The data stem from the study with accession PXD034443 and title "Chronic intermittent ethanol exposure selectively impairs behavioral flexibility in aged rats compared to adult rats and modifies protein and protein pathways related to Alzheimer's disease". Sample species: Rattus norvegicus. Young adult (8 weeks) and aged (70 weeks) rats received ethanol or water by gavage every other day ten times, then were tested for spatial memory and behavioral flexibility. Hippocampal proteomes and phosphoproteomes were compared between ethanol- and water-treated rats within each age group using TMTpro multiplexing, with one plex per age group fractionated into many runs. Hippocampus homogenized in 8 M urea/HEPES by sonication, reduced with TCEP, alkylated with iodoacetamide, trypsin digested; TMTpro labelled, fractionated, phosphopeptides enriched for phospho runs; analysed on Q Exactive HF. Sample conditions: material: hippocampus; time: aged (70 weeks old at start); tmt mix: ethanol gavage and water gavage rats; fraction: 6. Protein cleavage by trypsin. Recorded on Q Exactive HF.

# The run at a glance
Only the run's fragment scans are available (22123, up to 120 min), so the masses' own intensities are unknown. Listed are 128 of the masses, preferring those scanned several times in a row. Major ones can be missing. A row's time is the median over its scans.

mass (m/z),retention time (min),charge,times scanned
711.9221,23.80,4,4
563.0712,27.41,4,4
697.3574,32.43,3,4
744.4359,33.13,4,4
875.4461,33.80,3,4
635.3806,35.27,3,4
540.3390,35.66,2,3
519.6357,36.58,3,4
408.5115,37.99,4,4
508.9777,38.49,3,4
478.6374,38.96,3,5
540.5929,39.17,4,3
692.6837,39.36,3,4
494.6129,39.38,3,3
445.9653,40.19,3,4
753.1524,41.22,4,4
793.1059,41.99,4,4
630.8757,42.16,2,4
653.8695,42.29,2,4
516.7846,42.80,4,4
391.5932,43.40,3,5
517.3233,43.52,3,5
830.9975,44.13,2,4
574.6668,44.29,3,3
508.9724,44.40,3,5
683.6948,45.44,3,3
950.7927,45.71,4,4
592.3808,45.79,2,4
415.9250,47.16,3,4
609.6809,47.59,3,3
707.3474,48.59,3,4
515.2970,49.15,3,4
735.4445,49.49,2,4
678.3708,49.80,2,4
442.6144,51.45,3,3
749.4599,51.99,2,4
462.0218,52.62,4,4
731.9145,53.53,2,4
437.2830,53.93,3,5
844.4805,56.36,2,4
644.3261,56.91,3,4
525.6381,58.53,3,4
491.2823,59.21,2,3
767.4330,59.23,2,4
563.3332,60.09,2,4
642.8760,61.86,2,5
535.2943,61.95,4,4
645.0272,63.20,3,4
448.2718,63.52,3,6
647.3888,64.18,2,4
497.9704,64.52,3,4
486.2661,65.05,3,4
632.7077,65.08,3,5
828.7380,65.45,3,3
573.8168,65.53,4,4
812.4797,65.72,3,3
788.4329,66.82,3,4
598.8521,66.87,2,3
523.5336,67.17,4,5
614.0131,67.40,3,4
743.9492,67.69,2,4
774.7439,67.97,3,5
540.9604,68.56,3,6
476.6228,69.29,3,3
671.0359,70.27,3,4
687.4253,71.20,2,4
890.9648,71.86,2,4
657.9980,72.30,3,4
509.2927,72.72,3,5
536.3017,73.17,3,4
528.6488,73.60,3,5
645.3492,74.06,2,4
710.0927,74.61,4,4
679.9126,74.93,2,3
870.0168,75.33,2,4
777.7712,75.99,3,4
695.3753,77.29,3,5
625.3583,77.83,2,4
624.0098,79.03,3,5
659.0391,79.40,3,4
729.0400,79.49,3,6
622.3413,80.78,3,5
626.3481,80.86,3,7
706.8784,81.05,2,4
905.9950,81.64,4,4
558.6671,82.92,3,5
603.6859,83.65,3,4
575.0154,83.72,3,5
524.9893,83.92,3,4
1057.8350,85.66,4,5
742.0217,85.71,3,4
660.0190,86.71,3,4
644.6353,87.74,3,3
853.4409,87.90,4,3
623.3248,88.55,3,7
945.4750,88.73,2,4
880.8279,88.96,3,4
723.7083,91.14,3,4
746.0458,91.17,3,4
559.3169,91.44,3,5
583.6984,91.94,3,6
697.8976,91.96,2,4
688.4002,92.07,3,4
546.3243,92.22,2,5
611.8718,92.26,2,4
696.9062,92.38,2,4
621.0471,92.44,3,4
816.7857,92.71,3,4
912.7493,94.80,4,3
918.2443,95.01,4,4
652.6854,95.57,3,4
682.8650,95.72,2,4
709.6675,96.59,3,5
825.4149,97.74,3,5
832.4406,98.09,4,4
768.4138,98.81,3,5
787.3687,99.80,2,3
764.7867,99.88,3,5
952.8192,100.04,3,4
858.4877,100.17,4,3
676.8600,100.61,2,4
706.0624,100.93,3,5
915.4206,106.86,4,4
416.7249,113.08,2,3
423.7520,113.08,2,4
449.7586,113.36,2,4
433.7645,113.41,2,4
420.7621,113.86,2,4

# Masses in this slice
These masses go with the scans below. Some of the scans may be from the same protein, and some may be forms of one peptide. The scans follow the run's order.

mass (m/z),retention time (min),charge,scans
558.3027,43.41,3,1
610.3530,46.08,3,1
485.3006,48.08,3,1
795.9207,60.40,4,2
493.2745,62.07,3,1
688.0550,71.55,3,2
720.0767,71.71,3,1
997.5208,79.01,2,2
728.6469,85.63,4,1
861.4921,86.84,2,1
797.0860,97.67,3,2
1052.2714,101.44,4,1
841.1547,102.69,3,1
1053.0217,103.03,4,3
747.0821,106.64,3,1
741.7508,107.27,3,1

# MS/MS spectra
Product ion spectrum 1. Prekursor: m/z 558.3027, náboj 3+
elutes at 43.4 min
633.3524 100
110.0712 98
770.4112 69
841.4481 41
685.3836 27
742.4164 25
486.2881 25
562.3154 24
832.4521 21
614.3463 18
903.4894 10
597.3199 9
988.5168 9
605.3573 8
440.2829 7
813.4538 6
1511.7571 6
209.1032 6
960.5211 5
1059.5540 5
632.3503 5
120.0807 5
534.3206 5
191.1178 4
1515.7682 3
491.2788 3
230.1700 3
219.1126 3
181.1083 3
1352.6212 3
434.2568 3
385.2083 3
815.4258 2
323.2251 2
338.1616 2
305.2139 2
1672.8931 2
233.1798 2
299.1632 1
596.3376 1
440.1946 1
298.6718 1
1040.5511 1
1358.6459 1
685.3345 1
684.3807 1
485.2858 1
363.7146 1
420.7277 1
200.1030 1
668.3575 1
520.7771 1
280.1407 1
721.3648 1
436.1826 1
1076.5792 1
Fragment annotation: no assignments
Proposed peptides: no confident match

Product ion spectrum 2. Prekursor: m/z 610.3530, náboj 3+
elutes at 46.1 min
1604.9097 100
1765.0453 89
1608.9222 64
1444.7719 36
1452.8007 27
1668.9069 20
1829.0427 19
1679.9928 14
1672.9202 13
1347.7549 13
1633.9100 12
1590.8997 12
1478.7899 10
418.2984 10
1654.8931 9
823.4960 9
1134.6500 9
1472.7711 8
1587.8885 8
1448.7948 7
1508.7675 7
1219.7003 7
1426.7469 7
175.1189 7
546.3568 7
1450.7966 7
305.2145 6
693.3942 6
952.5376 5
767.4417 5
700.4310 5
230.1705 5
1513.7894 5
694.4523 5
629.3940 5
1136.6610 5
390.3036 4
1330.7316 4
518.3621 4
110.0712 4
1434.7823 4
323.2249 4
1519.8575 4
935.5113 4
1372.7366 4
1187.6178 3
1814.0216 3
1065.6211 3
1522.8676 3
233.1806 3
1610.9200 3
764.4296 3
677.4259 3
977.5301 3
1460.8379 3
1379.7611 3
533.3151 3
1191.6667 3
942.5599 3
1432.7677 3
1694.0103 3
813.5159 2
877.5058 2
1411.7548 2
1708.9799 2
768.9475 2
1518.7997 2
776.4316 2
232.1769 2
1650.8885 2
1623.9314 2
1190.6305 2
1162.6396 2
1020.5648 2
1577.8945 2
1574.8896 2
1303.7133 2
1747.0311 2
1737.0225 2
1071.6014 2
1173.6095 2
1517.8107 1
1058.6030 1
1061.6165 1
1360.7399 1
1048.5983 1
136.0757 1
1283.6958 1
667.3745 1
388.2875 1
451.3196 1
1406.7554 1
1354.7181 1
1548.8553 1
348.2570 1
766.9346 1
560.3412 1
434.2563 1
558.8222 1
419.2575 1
Fragment annotation: 175.1189 y1 +R, 694.4523 y3 +SK(tmtpro), 823.4960 y4 +E, 952.5376 y5 +E, 1065.6211 y6 +I, 533.3151 y6²⁺, 1136.6610 y7 +A, 1283.6958 y8 +M(ox), 1411.7548 y9 +Q, 418.2984 b1 +(tmtpro)-L, 546.3568 b2 +Q, 693.3942 b3 +M(ox), 764.4296 b4 +A, 877.5058 b5 +I, 677.4259 y3-NH3, 935.5113 y5-NH3, 1048.5983 y6-NH3, 1219.7003 y8-CH4SO, 1347.7549 y9-CH4SO, 629.3940 b3-CH4SO, 700.4310 b4-CH4SO, 813.5159 b5-CH4SO, 942.5599 b6-CH4SO, 1071.6014 b7-CH4SO, 390.3036 a1, 518.3621 a2, 1829.0427 precursor, 305.2145 intact tag
Proposed peptides: {"(tmtpro)-LQM(ox)AIEESK(tmtpro)R": "90%"}
Protein: Epsin-1 (Epn1, O88339)

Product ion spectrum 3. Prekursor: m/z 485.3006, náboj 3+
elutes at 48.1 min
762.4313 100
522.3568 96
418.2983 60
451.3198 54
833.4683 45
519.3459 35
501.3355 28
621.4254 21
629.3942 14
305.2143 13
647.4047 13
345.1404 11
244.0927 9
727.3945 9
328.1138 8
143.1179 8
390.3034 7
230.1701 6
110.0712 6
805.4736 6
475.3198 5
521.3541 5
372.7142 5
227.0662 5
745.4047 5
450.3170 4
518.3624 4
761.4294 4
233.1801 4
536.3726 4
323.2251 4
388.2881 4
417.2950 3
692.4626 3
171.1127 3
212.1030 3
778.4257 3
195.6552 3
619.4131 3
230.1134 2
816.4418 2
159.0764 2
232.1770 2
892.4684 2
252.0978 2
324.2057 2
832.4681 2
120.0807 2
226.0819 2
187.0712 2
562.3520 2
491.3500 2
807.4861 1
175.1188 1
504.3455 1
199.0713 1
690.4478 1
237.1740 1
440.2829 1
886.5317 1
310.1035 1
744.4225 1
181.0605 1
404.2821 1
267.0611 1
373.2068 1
Fragment annotation: 451.3198 y1 +K(tmtpro), 522.3568 y2 +A, 621.4254 y3 +V, 692.4626 y4 +A, 807.4861 y5 +D, 418.2983 b1 +(tmtpro)-L, 519.3459 b2 +T, 647.4047 b3 +Q, 762.4313 b4 +D, 833.4683 b5 +A, 504.3455 y2-H2O, 501.3355 b2-H2O, 629.3942 b3-H2O, 744.4225 b4-H2O, 745.4047 b4-NH3, 816.4418 b5-NH3, 390.3034 a1, 491.3500 a2, 619.4131 a3, 805.4736 a5, 143.1179 internal AV-CO, 159.0764 internal DA-CO, 171.1127 internal AV, 187.0712 internal DA, 212.1030 internal TQ-H2O, 230.1134 internal TQ, 244.0927 internal QD, 345.1404 internal TQD, 305.2143 intact tag
Proposed peptides: {"(tmtpro)-LTQDAVAK(tmtpro)": "99%"}
Protein: RNA transcription, translation and transport factor protein (Rtraf, Q6QI16)

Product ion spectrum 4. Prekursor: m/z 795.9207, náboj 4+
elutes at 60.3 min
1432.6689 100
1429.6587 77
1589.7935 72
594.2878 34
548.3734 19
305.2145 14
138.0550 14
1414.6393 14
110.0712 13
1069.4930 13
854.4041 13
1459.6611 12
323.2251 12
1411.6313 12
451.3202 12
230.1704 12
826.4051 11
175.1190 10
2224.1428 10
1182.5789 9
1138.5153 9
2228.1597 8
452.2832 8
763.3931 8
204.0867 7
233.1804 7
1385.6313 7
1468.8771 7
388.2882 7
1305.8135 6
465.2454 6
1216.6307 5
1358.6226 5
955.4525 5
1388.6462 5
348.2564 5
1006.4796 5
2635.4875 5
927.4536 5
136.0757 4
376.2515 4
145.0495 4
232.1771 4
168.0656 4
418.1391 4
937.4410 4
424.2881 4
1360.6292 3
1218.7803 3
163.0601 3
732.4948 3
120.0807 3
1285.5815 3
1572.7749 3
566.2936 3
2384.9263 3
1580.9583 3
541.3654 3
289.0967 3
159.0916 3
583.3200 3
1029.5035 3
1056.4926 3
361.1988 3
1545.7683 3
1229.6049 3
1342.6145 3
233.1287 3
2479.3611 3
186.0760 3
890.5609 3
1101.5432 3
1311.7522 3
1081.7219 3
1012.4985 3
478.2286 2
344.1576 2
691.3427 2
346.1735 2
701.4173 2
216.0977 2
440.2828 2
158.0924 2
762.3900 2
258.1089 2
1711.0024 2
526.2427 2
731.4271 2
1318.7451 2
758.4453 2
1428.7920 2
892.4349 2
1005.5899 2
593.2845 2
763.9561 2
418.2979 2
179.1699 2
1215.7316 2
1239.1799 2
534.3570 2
Fragment annotation: 451.3202 y1 +K(tmtpro), 548.3734 y2 +P, 1081.7219 y4 +TK(tmtpro), 541.3654 y4²⁺, 1218.7803 y5 +H, 1305.8135 y6 +S, 1468.8771 y7 +Y, 1711.0024 y9 +EI, 465.2454 b1 +(tmtpro)-C(cam), 594.2878 b2 +E, 691.3427 b3 +P, 854.4041 b4 +Y, 955.4525 b5 +T, 1069.4930 b6 +N, 1182.5789 b7 +L, 1342.6145 b8 +C(cam), 937.4410 b5-H2O, 566.2936 a2, 826.4051 a4, 927.4536 a5, 418.1391 internal C(cam)QE, 758.4453 internal SHTK(tmtpro), 110.0712 immonium H, 136.0757 immonium Y, 305.2145 intact tag
Proposed peptides: {"(tmtpro)-C(cam)EPYTNLC(cam)QEIYSHTK(tmtpro)PK(tmtpro)": "99%"}
Protein: MICOS complex subunit (Apoo, M0R7V3)

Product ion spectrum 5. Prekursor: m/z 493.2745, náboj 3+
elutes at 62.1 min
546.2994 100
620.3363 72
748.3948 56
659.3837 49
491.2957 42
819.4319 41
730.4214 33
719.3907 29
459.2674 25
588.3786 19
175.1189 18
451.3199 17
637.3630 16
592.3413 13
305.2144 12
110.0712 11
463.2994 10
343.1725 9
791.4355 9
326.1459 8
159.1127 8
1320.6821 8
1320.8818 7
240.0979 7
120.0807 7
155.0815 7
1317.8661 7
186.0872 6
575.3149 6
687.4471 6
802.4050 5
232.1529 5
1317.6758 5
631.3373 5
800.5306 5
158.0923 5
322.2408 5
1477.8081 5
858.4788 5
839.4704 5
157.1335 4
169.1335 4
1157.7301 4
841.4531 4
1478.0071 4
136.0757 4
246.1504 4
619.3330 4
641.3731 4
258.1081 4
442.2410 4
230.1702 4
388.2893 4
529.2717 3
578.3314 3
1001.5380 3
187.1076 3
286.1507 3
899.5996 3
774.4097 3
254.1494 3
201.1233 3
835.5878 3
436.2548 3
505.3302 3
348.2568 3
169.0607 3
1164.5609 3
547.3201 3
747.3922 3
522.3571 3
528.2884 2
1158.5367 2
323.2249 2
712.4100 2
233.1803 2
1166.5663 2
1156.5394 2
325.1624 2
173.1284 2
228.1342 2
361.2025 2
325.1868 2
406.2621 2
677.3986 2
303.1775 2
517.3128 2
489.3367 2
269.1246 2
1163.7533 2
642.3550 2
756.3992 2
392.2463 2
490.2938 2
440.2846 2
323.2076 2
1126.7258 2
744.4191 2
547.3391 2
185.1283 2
Fragment annotation: 175.1189 y1 +R, 303.1775 y2 +Q, 459.2674 y4 +VG, 546.2994 y5 +S, 659.3837 y6 +L, 730.4214 y7 +A, 858.4788 y8 +Q, 491.2957 b1 +(tmtpro)-W, 620.3363 b2 +E, 748.3948 b3 +Q, 819.4319 b4 +A, 158.0923 y1-NH3, 286.1507 y2-NH3, 343.1725 y3-NH3, 442.2410 y4-NH3, 528.2884 y5-H2O, 529.2717 y5-NH3, 641.3731 y6-H2O, 642.3550 y6-NH3, 712.4100 y7-H2O, 841.4531 y8-NH3, 802.4050 b4-NH3, 1001.5380 b6-H2O, 463.2994 a1, 592.3413 a2, 791.4355 a4, 1477.8081 precursor, 157.1335 internal AL-CO, 159.1127 internal SV-CO, 173.1284 internal LS-CO, 185.1283 internal AL, 186.0872 internal GQ, 187.1076 internal SV, 201.1233 internal LS, 240.0979 internal EQ-H2O, 258.1081 internal EQ, 305.2144 intact tag
Proposed peptides: {"(tmtpro)-WEQALSVGQR": "99%"}
Protein: Mitoguardin 2 (Miga2, A6JTY1)

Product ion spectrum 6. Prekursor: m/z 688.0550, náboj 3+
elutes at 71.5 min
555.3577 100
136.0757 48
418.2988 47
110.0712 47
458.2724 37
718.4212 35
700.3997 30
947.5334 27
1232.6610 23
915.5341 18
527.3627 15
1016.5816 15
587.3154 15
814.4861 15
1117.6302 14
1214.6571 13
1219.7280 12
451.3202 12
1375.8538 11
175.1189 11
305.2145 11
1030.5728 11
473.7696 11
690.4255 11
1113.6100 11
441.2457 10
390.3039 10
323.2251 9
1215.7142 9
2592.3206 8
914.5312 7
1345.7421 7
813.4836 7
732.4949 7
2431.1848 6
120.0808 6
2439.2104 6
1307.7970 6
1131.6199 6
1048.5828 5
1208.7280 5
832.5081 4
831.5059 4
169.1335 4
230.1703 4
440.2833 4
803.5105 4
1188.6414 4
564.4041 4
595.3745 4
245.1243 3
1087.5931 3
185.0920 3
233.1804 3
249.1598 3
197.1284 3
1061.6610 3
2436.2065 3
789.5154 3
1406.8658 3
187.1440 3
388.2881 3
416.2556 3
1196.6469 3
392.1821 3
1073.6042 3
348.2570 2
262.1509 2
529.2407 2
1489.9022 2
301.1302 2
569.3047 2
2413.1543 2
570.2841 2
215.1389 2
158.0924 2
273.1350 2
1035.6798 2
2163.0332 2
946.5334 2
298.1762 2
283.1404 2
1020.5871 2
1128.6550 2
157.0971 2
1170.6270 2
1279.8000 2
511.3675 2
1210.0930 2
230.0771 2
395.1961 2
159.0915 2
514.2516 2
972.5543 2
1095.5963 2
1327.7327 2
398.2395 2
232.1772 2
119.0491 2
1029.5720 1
Fragment annotation: 175.1189 y1 +R, 262.1509 y2 +S, 458.2724 y4 +PV, 587.3154 y5 +E, 700.3997 y6 +I, 813.4836 y7 +L, 914.5312 y8 +T, 418.2988 b1 +(tmtpro)-I, 555.3577 b2 +H, 718.4212 b3 +Y, 831.5059 b4 +L, 416.2556 b4²⁺, 946.5334 b5 +D, 473.7696 b5²⁺, 158.0924 y1-NH3, 245.1243 y2-NH3, 441.2457 y4-NH3, 569.3047 y5-H2O, 570.2841 y5-NH3, 398.2395 y7-H2O²⁺, 1029.5720 b6-H2O, 390.3039 a1, 527.3627 a2, 690.4255 a3, 803.5105 a4, 169.1335 internal PV-CO, 187.1440 internal TL-CO, 197.1284 internal PV, 215.1389 internal TL, 273.1350 internal HY-CO, 301.1302 internal HY, 392.1821 internal YLD, 529.2407 internal HYLD, 110.0712 immonium H, 136.0757 immonium Y, 305.2145 intact tag, 832.5081 b4 13C
Proposed peptides: {"(tmtpro)-IHYLDTTTLIEPVSR": "99%"}
Protein: Adapter molecule crk (Crk, Q63768)

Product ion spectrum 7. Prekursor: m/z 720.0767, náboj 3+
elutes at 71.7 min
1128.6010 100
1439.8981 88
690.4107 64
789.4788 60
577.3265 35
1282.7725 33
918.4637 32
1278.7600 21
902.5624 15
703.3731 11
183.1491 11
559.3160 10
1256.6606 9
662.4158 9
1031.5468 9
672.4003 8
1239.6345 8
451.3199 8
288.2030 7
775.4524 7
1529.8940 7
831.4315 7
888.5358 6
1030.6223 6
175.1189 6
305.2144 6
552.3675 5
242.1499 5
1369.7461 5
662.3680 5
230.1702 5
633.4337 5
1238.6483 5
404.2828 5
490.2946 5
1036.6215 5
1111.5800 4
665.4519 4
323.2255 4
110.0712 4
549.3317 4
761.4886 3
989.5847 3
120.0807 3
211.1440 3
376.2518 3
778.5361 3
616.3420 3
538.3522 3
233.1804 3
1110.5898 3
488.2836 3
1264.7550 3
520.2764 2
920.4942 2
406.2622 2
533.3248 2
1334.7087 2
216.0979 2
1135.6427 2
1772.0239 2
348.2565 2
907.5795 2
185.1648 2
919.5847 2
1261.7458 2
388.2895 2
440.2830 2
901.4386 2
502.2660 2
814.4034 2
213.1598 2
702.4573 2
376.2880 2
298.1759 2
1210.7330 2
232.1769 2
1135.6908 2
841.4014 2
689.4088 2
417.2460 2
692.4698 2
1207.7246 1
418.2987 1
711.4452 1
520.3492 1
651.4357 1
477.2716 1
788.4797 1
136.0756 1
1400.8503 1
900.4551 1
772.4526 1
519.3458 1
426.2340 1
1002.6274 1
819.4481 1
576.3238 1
Fragment annotation: 175.1189 y1 +R, 288.2030 y2 +I, 417.2460 y3 +E, 488.2836 y4 +A, 616.3420 y5 +Q, 703.3731 y6 +S, 831.4315 y7 +Q, 918.4637 y8 +S, 1031.5468 y9 +I, 1128.6010 y10 +P, 1256.6606 y11 +Q, 1369.7461 y12 +L, 376.2518 b1 +(tmtpro)-A, 490.2946 b2 +N, 577.3265 b3 +S, 690.4107 b4 +L, 789.4788 b5 +V, 902.5624 b6 +L, 1030.6223 b7 +Q, 814.4034 y7-NH3, 900.4551 y8-H2O, 901.4386 y8-NH3, 1110.5898 y10-H2O, 1111.5800 y10-NH3, 1238.6483 y11-H2O, 1239.6345 y11-NH3, 559.3160 b3-H2O, 672.4003 b4-H2O, 772.4526 b5-NH3, 348.2565 a1, 549.3317 a3, 662.4158 a4, 761.4886 a5, 1002.6274 a7, 183.1491 internal PI-CO, 185.1648 internal LV-CO, 211.1440 internal PI, 213.1598 internal LV, 216.0979 internal SQ, 242.1499 internal LQ, 298.1759 internal PIS, 426.2340 internal QPIS, 305.2144 intact tag
Proposed peptides: {"(tmtpro)-ANSLVLQPISQSQAEIR": "99%"}
Protein: Putative pre-mRNA-splicing factor ATP-dependent RNA helicase DHX32 (Dhx32, A6HX39)
Looks chimeric with: (tmtpro)-VEELLTK(tmtpro) (2+), giving 451.3199 y1, 533.3248 b2, 552.3675 y2, 662.3680 b3, 665.4519 y3, 775.4524 b4, 778.5361 y4, 888.5358 b5, 907.5795 y5, 989.5847 b6, 1036.6215 y6

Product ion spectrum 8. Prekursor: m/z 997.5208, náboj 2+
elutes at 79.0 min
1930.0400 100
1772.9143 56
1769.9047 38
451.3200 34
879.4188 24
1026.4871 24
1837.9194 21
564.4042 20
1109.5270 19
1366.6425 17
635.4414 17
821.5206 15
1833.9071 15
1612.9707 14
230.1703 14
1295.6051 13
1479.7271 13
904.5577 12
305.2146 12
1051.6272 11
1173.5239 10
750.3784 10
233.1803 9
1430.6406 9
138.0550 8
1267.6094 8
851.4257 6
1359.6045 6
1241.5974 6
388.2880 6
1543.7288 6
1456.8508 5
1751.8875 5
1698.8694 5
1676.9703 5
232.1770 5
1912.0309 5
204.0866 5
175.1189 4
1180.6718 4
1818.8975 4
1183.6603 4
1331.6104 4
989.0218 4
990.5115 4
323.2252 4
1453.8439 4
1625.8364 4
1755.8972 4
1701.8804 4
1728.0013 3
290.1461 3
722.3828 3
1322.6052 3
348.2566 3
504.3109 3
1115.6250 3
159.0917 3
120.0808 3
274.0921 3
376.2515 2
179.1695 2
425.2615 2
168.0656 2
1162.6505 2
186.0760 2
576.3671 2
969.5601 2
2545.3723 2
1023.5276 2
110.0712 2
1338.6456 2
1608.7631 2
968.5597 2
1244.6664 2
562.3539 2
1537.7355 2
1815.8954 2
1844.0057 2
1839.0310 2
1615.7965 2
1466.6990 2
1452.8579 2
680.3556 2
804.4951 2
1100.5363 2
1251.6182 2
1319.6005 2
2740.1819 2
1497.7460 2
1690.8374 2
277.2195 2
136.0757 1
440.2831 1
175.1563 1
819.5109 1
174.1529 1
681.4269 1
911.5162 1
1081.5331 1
Fragment annotation: 451.3200 y1 +K(tmtpro), 564.4042 y2 +L, 635.4414 y3 +A, 821.5206 y4 +W, 968.5597 y5 +M(ox), 1115.6250 y6 +F, 1244.6664 y7 +E, 1676.9703 y8 +K(tmtpro), 750.3784 b3 +(ac)-C(cam)DK(tmtpro), 879.4188 b4 +E, 1026.4871 b5 +F, 1173.5239 b6 +M(ox), 1359.6045 b7 +W, 1430.6406 b8 +A, 1543.7288 b9 +L, 804.4951 y4-NH3, 904.5577 y5-CH4SO, 1051.6272 y6-CH4SO, 1180.6718 y7-CH4SO, 1612.9707 y8-CH4SO, 1728.0013 y9-CH4SO, 1109.5270 b6-CH4SO, 1295.6051 b7-CH4SO, 1366.6425 b8-CH4SO, 1479.7271 b9-CH4SO, 722.3828 a3, 851.4257 a4, 1331.6104 a7, 120.0808 immonium F, 159.0917 immonium W, 305.2146 intact tag, 969.5601 y5 13C
Proposed peptides: {"(ac)-C(cam)DK(tmtpro)EFM(ox)WALK(tmtpro)": "99%"}
Protein: Myotrophin (Mtpn, P62775)

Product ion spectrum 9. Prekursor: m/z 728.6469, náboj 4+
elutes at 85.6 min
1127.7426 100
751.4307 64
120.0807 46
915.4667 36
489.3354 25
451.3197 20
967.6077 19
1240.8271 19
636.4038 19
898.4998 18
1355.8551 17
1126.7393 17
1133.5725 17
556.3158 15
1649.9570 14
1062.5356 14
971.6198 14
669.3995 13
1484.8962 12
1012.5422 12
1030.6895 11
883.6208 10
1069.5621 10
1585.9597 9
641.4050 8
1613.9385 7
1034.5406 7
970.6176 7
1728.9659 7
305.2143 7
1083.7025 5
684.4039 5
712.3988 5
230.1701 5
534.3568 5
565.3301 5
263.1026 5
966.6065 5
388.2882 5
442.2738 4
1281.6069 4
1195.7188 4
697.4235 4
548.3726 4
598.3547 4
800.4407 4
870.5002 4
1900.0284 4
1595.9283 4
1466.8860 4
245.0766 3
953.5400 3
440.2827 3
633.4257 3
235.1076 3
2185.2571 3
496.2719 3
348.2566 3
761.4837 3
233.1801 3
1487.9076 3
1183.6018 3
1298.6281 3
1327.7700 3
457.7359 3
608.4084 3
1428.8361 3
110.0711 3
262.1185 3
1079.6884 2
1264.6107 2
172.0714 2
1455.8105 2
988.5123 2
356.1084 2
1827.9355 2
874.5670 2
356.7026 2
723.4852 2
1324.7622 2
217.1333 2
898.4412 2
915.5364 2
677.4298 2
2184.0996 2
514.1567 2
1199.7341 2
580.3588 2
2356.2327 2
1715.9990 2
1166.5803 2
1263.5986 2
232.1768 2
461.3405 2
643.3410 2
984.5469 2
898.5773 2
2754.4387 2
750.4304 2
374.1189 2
Fragment annotation: 451.3197 y1 +K(tmtpro), 883.6208 y2 +K(tmtpro), 1030.6895 y3 +F, 1127.7426 y4 +P, 1240.8271 y5 +L, 1355.8551 y6 +D, 1484.8962 y7 +E, 1613.9385 y8 +E, 1728.9659 y9 +D, 1900.0284 y11 +GN, 489.3354 b2 +(tmtpro)-AL, 636.4038 b3 +F, 751.4307 b4 +D, 898.4998 b5 +F, 1012.5422 b6 +N, 1069.5621 b7 +G, 1183.6018 b8 +N, 1298.6281 b9 +D, 1466.8860 y7-H2O, 1595.9283 y8-H2O, 1166.5803 b8-NH3, 1281.6069 b9-NH3, 348.2566 a1, 461.3405 a2, 608.4084 a3, 870.5002 a5, 984.5469 a6, 172.0714 internal NG, 235.1076 internal FD-CO, 245.0766 internal DE, 262.1185 internal FN, 263.1026 internal FD, 356.1084 internal DEE-H2O, 374.1189 internal DEE, 677.4298 internal PFK(tmtpro), 120.0807 immonium F, 305.2143 intact tag
Proposed peptides: {"(tmtpro)-ALFDFNGNDEEDLPFK(tmtpro)K(tmtpro)": "99%"}
Protein: Adapter molecule crk (Crk, Q63768)

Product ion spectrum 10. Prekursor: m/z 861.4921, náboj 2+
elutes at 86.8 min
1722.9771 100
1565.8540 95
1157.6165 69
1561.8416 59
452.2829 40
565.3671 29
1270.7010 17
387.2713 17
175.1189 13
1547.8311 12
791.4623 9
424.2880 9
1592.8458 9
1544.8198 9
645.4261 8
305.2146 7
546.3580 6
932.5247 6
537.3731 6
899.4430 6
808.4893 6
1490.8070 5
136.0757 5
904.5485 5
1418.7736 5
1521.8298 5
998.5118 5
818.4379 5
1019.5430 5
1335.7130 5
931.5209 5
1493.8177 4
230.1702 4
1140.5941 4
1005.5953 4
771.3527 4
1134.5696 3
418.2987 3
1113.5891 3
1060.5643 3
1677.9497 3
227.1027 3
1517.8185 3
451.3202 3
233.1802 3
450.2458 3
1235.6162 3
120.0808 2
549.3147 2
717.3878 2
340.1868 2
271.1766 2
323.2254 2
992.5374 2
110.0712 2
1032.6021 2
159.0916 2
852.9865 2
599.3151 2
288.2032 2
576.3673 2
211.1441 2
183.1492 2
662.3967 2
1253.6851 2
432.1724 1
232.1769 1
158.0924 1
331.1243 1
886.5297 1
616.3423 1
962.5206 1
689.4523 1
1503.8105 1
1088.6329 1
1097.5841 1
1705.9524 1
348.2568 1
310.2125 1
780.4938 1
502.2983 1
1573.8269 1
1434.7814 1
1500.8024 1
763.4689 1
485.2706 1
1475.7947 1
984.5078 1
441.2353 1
Fragment annotation: 175.1189 y1 +R, 288.2032 y2 +L, 387.2713 y3 +V, 502.2983 y4 +D, 616.3423 y5 +N, 717.3878 y6 +T, 818.4379 y7 +T, 931.5209 y8 +I, 1060.5643 y9 +E, 1157.6165 y10 +P, 1270.7010 y11 +I, 452.2829 b1 +(tmtpro)-F, 565.3671 b2 +I, 791.4623 b4 +PE, 904.5485 b5 +I, 1005.5953 b6 +T, 1335.7130 b9 +TND, 1434.7814 b10 +V, 158.0924 y1-NH3, 271.1766 y2-NH3, 485.2706 y4-NH3, 599.3151 y5-NH3, 1140.5941 y10-NH3, 1253.6851 y11-NH3, 886.5297 b5-H2O, 1088.6329 b7-H2O, 424.2880 a1, 537.3731 a2, 763.4689 a4, 852.9865 precursor-NH3²⁺, 331.1243 internal TND, 340.1868 internal IPE, 432.1724 internal TTND, 441.2353 internal PEIT, 120.0808 immonium F, 305.2146 intact tag
Proposed peptides: {"(tmtpro)-FIPEITTNDVLR": "99%"}
Protein: L-2-hydroxyglutarate dehydrogenase, mitochondrial (L2hgdh, D3ZVS2)

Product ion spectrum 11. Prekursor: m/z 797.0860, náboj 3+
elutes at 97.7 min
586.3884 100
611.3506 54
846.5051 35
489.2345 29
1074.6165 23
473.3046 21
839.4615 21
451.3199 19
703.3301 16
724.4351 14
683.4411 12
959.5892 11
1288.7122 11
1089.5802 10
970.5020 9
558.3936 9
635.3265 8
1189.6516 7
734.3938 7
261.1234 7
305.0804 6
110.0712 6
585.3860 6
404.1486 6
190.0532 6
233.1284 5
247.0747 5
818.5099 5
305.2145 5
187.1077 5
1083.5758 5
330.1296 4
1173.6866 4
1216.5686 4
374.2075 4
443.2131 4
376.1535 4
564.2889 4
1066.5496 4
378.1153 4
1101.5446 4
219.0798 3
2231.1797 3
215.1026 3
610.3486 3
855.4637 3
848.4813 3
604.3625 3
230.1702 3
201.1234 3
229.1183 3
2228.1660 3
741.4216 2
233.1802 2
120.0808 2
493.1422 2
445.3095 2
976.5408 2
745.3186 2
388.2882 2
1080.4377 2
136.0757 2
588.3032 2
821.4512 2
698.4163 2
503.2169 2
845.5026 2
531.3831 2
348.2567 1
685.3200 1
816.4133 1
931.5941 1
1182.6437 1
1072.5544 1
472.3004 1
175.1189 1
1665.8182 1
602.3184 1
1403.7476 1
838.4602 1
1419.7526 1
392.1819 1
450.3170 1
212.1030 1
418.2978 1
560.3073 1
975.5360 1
Fragment annotation: no assignments
Proposed peptides: no peptide assigned

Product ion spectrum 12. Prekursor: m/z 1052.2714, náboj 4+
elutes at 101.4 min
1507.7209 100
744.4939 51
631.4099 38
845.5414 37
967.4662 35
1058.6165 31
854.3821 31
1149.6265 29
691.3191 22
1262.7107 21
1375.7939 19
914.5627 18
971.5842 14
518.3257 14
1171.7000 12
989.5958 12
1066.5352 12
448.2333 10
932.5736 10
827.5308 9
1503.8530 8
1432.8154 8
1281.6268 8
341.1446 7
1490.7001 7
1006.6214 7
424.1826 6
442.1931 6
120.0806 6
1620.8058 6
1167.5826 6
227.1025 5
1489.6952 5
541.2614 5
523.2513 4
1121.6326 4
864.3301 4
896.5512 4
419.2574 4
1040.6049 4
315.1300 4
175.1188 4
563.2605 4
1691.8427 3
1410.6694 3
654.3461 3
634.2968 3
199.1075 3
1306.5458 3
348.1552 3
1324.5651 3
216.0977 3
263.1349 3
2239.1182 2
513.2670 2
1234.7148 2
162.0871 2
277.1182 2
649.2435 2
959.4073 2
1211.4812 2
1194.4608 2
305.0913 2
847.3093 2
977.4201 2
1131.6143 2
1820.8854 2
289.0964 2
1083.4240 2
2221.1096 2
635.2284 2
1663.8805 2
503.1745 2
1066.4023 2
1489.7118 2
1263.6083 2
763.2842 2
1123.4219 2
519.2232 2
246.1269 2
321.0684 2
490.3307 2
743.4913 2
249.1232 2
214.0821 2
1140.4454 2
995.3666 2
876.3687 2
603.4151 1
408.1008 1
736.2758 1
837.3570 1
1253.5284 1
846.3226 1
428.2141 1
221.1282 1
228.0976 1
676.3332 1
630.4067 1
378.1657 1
Fragment annotation: 175.1188 y1 +R, 448.2333 y3 +C(cam)L, 563.2605 y4 +D, 634.2968 y5 +A, 691.3191 y6 +G, 854.3821 y7 +Y, 967.4662 y8 +I, 1066.5352 y9 +V, 1167.5826 y10 +T, 1281.6268 y11 +N, 1410.6694 y12 +E, 1507.7209 y13 +P, 1620.8058 y14 +I, 1691.8427 y15 +A, 1820.8854 y16 +E, 419.2574 b1 +(tmtpro)-N, 518.3257 b2 +V, 631.4099 b3 +I, 744.4939 b4 +L, 845.5414 b5 +T, 932.5736 b6 +S, 989.5958 b7 +G, 1149.6265 b8 +C(cam), 1262.7107 b9 +I, 1375.7939 b10 +I, 1432.8154 b11 +G, 1503.8530 b12 +A, 1663.8805 b13 +C(cam), 2239.1182 b18, 837.3570 y7-NH3, 1263.6083 y11-H2O, 1489.7118 y13-H2O, 1490.7001 y13-NH3, 827.5308 b5-H2O, 914.5627 b6-H2O, 971.5842 b7-H2O, 1131.6143 b8-H2O, 2221.1096 b18-H2O, 490.3307 a2, 603.4151 a3, 1121.6326 a8, 1234.7148 a9, 199.1075 internal PE-CO, 216.0977 internal NT, 221.1282 internal TF-CO, 227.1025 internal PE, 249.1232 internal TF, 277.1182 internal FE, 289.0964 internal GAC(cam), 305.0913 internal SGC(cam), 321.0684 internal C(cam)C(cam), 341.1446 internal PEN, 348.1552 internal FEA, 378.1657 internal TFE, 408.1008 internal C(cam)C(cam)S, 442.1931 internal PENT, 541.2614 internal PENTV, 654.3461 internal PENTVI, 120.0806 immonium F
Proposed peptides: {"(tmtpro)-NVILTSGC(cam)IIGAC(cam)C(cam)SLNTFEAIPENTVIYGADC(cam)LR": "99%"}
Protein: Dynactin subunit 6 (Dctn6, A0A8I5Y4I3)

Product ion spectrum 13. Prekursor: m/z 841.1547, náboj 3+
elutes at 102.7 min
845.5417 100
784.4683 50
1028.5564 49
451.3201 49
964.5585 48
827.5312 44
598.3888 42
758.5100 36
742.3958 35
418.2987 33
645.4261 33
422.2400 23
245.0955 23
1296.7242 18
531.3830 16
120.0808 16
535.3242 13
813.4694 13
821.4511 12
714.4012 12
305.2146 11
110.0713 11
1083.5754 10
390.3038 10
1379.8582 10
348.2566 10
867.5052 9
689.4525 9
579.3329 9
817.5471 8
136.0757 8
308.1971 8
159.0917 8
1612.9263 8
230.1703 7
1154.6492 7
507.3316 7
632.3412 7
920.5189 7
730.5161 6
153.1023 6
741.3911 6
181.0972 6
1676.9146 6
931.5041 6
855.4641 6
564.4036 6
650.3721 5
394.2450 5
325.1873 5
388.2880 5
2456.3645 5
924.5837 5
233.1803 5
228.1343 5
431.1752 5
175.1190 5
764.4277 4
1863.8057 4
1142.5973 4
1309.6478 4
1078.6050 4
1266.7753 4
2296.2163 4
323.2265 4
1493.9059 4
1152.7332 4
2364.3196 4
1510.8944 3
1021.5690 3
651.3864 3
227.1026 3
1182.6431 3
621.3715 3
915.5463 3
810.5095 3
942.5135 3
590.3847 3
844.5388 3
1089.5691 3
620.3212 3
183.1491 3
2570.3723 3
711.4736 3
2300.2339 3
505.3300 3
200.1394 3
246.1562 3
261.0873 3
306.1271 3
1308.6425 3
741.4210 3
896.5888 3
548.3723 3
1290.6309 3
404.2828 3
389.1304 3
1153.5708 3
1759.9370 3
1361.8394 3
Fragment annotation: 451.3201 y1 +K(tmtpro), 598.3888 y2 +F, 784.4683 y3 +W, 931.5041 y4 +M(ox), 1028.5564 y5 +P, 1142.5973 y6 +N, 1676.9146 y11, 418.2987 b1 +(tmtpro)-I, 531.3830 b2 +L, 645.4261 b3 +N, 758.5100 b4 +L, 845.5417 b5 +S, 1152.7332 b8 +PPL, 1266.7753 b9 +N, 1379.8582 b10 +L, 1493.9059 b11 +N, 867.5052 y4-CH4SO, 964.5585 y5-CH4SO, 1078.6050 y6-CH4SO, 1612.9263 y11-CH4SO, 827.5312 b5-H2O, 924.5837 b6-H2O, 1361.8394 b10-H2O, 390.3038 a1, 730.5161 a4, 817.5471 a5, 200.1394 internal LN-CO, 228.1343 internal LN, 245.0955 internal PM(ox), 308.1971 internal PPL, 325.1873 internal PLN, 422.2400 internal PPLN, 431.1752 internal PM(ox)W, 535.3242 internal PPLNL, 120.0808 immonium F, 159.0917 immonium W, 305.2146 intact tag
Proposed peptides: {"(tmtpro)-ILNLSPPLNLNPM(ox)WFK(tmtpro)": "99%"}
Protein: Hydroxysteroid dehydrogenase-like protein 2 (Hsdl2, Q4V8F9)

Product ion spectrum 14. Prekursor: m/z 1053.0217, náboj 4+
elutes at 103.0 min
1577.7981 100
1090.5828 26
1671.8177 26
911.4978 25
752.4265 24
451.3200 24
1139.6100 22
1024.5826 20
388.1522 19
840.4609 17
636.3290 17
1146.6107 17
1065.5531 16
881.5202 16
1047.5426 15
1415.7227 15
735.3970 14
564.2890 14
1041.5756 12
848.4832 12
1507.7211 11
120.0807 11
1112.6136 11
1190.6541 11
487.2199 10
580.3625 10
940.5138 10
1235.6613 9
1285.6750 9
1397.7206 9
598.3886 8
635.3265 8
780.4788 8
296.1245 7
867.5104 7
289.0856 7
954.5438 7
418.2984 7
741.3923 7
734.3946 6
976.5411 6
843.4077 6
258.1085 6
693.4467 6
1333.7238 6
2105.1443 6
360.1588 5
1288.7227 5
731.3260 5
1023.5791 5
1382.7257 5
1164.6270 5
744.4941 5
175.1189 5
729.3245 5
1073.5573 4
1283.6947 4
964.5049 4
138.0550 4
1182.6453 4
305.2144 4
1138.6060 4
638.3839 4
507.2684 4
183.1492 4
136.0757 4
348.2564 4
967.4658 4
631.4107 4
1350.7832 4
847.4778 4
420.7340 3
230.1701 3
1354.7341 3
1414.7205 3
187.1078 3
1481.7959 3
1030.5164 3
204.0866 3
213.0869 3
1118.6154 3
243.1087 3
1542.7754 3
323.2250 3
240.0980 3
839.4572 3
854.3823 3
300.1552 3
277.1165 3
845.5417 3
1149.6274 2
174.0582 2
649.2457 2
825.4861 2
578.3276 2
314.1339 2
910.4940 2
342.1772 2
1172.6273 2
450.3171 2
Fragment annotation: 175.1189 y1 +R, 854.3823 y7, 967.4658 y8 +I, 1507.7211 y13, 631.4107 b3 +(tmtpro)-NVI, 744.4941 b4 +L, 845.5417 b5 +T, 1149.6274 b8 +SGC(cam), 120.0807 immonium F, 136.0757 immonium Y, 305.2144 intact tag
Proposed peptides: {"(tmtpro)-NVILTSGC(cam)IIGAC(cam)C(cam)SLNTFEAIPENTVIYGADC(cam)LR picked at isotope +3": "30%", "(tmtpro)-NVILTSGC(cam)IIGAC(cam)C(cam)SLN(deam)TFEAIPENTVIYGADC(cam)LR picked at isotope +2": "30%"}
Deamidation and a 13C precursor both add about 1 Da.
Protein: Dynactin subunit 6 (Dctn6, A0A8I5Y4I3), if the peptide is right

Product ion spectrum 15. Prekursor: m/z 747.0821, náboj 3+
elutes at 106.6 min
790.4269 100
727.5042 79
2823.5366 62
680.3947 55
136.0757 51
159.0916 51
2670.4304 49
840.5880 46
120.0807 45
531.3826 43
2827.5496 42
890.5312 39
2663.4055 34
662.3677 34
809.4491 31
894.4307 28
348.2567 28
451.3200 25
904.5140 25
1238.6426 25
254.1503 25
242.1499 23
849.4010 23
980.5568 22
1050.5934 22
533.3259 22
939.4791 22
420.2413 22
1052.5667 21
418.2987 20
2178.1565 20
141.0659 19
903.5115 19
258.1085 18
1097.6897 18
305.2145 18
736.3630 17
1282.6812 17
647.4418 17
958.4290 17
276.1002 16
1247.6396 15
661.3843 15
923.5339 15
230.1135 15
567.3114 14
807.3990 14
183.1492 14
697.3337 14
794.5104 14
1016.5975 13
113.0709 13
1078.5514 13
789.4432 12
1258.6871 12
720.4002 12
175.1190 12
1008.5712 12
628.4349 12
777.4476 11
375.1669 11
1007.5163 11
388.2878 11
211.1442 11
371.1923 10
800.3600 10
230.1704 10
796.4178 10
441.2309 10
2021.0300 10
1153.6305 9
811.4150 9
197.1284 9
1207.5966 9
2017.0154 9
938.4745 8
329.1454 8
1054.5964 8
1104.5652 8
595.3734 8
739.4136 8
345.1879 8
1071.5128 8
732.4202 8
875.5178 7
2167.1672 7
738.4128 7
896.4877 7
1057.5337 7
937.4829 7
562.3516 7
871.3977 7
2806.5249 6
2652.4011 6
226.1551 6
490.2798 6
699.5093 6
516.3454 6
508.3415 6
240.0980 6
Fragment annotation: 175.1190 y1 +R, 800.3600 y6, 871.3977 y7 +A, 958.4290 y8 +S, 1071.5128 y9 +L, 418.2987 b1 +(tmtpro)-L, 531.3826 b2 +L, 628.4349 b3 +P, 727.5042 b4 +V, 840.5880 b5 +L, 1097.6897 b7 +QE, 345.1879 y3-CH4SO, 736.3630 y6-CH4SO, 807.3990 y7-CH4SO, 894.4307 y8-CH4SO, 1007.5163 y9-CH4SO, 1078.5514 y10-CH4SO, 1207.5966 y11-CH4SO, 699.5093 a4, 136.0757 immonium Y, 305.2145 intact tag
Proposed peptides: {"(tmtpro)-LLPVLQEALSAYLDSM(ox)R": "99%"}
Protein: Exopolyphosphatase PRUNE1 (Prune1, Q6AYG3)

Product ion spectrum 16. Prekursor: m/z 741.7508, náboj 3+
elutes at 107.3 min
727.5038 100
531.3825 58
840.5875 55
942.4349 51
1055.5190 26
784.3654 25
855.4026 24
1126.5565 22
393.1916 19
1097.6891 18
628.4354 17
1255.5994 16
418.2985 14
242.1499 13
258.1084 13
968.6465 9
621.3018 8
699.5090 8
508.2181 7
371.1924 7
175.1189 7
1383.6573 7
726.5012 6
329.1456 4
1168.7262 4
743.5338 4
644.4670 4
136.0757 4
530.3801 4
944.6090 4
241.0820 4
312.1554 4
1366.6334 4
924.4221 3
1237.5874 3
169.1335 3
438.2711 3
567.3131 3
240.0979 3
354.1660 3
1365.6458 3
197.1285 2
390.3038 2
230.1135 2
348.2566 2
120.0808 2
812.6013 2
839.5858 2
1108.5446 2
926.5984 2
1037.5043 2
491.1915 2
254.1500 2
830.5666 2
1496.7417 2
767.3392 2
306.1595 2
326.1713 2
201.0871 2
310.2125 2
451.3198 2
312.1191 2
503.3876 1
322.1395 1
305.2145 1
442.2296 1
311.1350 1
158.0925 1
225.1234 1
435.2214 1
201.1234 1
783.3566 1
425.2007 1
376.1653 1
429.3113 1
Against scan 15, this peptide measures about 15.99 Da lighter. Shared peaks include scan 15's b1, b2, b3, b4, b5, b7 and y1. Shifted by that mass: scan 15's y6 to 784.3654, y7 to 855.4026, y8 to 942.4349, y9 to 1055.5190.
Fragment annotation: 175.1189 y1 +R, 306.1595 y2 +M, 393.1916 y3 +S, 508.2181 y4 +D, 621.3018 y5 +L, 784.3654 y6 +Y, 855.4026 y7 +A, 942.4349 y8 +S, 1055.5190 y9 +L, 1126.5565 y10 +A, 1255.5994 y11 +E, 1383.6573 y12 +Q, 1496.7417 y13 +L, 418.2985 b1 +(tmtpro)-L, 531.3825 b2 +L, 628.4354 b3 +P, 727.5038 b4 +V, 840.5875 b5 +L, 968.6465 b6 +Q, 1097.6891 b7 +E, 1168.7262 b8 +A, 158.0925 y1-NH3, 376.1653 y3-NH3, 491.1915 y4-NH3, 767.3392 y6-NH3, 924.4221 y8-H2O, 1037.5043 y9-H2O, 1108.5446 y10-H2O, 1237.5874 y11-H2O, 1365.6458 y12-H2O, 1366.6334 y12-NH3, 390.3038 a1, 503.3876 a2, 699.5090 a4, 169.1335 internal PV-CO, 197.1285 internal PV, 201.0871 internal EA, 201.1234 internal LS, 230.1135 internal QE-CO, 240.0979 internal QE-H2O, 242.1499 internal LQ, 258.1084 internal QE, 310.2125 internal LPV, 311.1350 internal QEA-H2O, 322.1395 internal SAY, 329.1456 internal QEA, 371.1924 internal LQE, 435.2214 internal LSAY, 438.2711 internal PVLQ, 442.2296 internal LQEA, 567.3131 internal PVLQE, 136.0757 immonium Y, 305.2145 intact tag
Proposed peptides: {"(tmtpro)-LLPVLQEALSAYLDSMR": "99%"}
Protein: Exopolyphosphatase PRUNE1 (Prune1, Q6AYG3)

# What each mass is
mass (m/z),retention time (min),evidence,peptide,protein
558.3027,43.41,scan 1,unlabelled,-
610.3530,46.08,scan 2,(tmtpro)-LQM(ox)AIEESK(tmtpro)R,Epn1
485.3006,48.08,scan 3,(tmtpro)-LTQDAVAK(tmtpro),Rtraf
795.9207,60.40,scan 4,(tmtpro)-C(cam)EPYTNLC(cam)QEIYSHTK(tmtpro)PK(tmtpro),Apoo
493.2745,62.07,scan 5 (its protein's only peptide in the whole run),(tmtpro)-WEQALSVGQR,Miga2 (rests on one peptide)
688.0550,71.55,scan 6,(tmtpro)-IHYLDTTTLIEPVSR,Crk
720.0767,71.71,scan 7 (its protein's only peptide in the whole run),(tmtpro)-ANSLVLQPISQSQAEIR,Dhx32 (rests on one peptide)
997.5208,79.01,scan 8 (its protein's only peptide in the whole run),(ac)-C(cam)DK(tmtpro)EFM(ox)WALK(tmtpro),Mtpn (rests on one peptide)
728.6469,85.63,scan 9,(tmtpro)-ALFDFNGNDEEDLPFK(tmtpro)K(tmtpro),Crk
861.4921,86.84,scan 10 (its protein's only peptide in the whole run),(tmtpro)-FIPEITTNDVLR,L2hgdh (rests on one peptide)
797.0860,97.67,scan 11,unlabelled,-
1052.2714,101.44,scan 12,(tmtpro)-NVILTSGC(cam)IIGAC(cam)C(cam)SLNTFEAIPENTVIYGADC(cam)LR,Dctn6
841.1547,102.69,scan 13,(tmtpro)-ILNLSPPLNLNPM(ox)WFK(tmtpro),Hsdl2
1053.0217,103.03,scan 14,(tmtpro)-NVILTSGC(cam)IIGAC(cam)C(cam)SLNTFEAIPENTVIYGADC(cam)LR picked at isotope +3 (only a guess),"Dctn6, if the peptide is right"
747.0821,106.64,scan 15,(tmtpro)-LLPVLQEALSAYLDSM(ox)R,Prune1
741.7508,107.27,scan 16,(tmtpro)-LLPVLQEALSAYLDSMR,Prune1

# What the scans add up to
- Scans 6 and 9: 2 peptides of Adapter molecule crk (Crk, Q63768). These scans cover residues 106-120 and 139-155 of its 304 residues.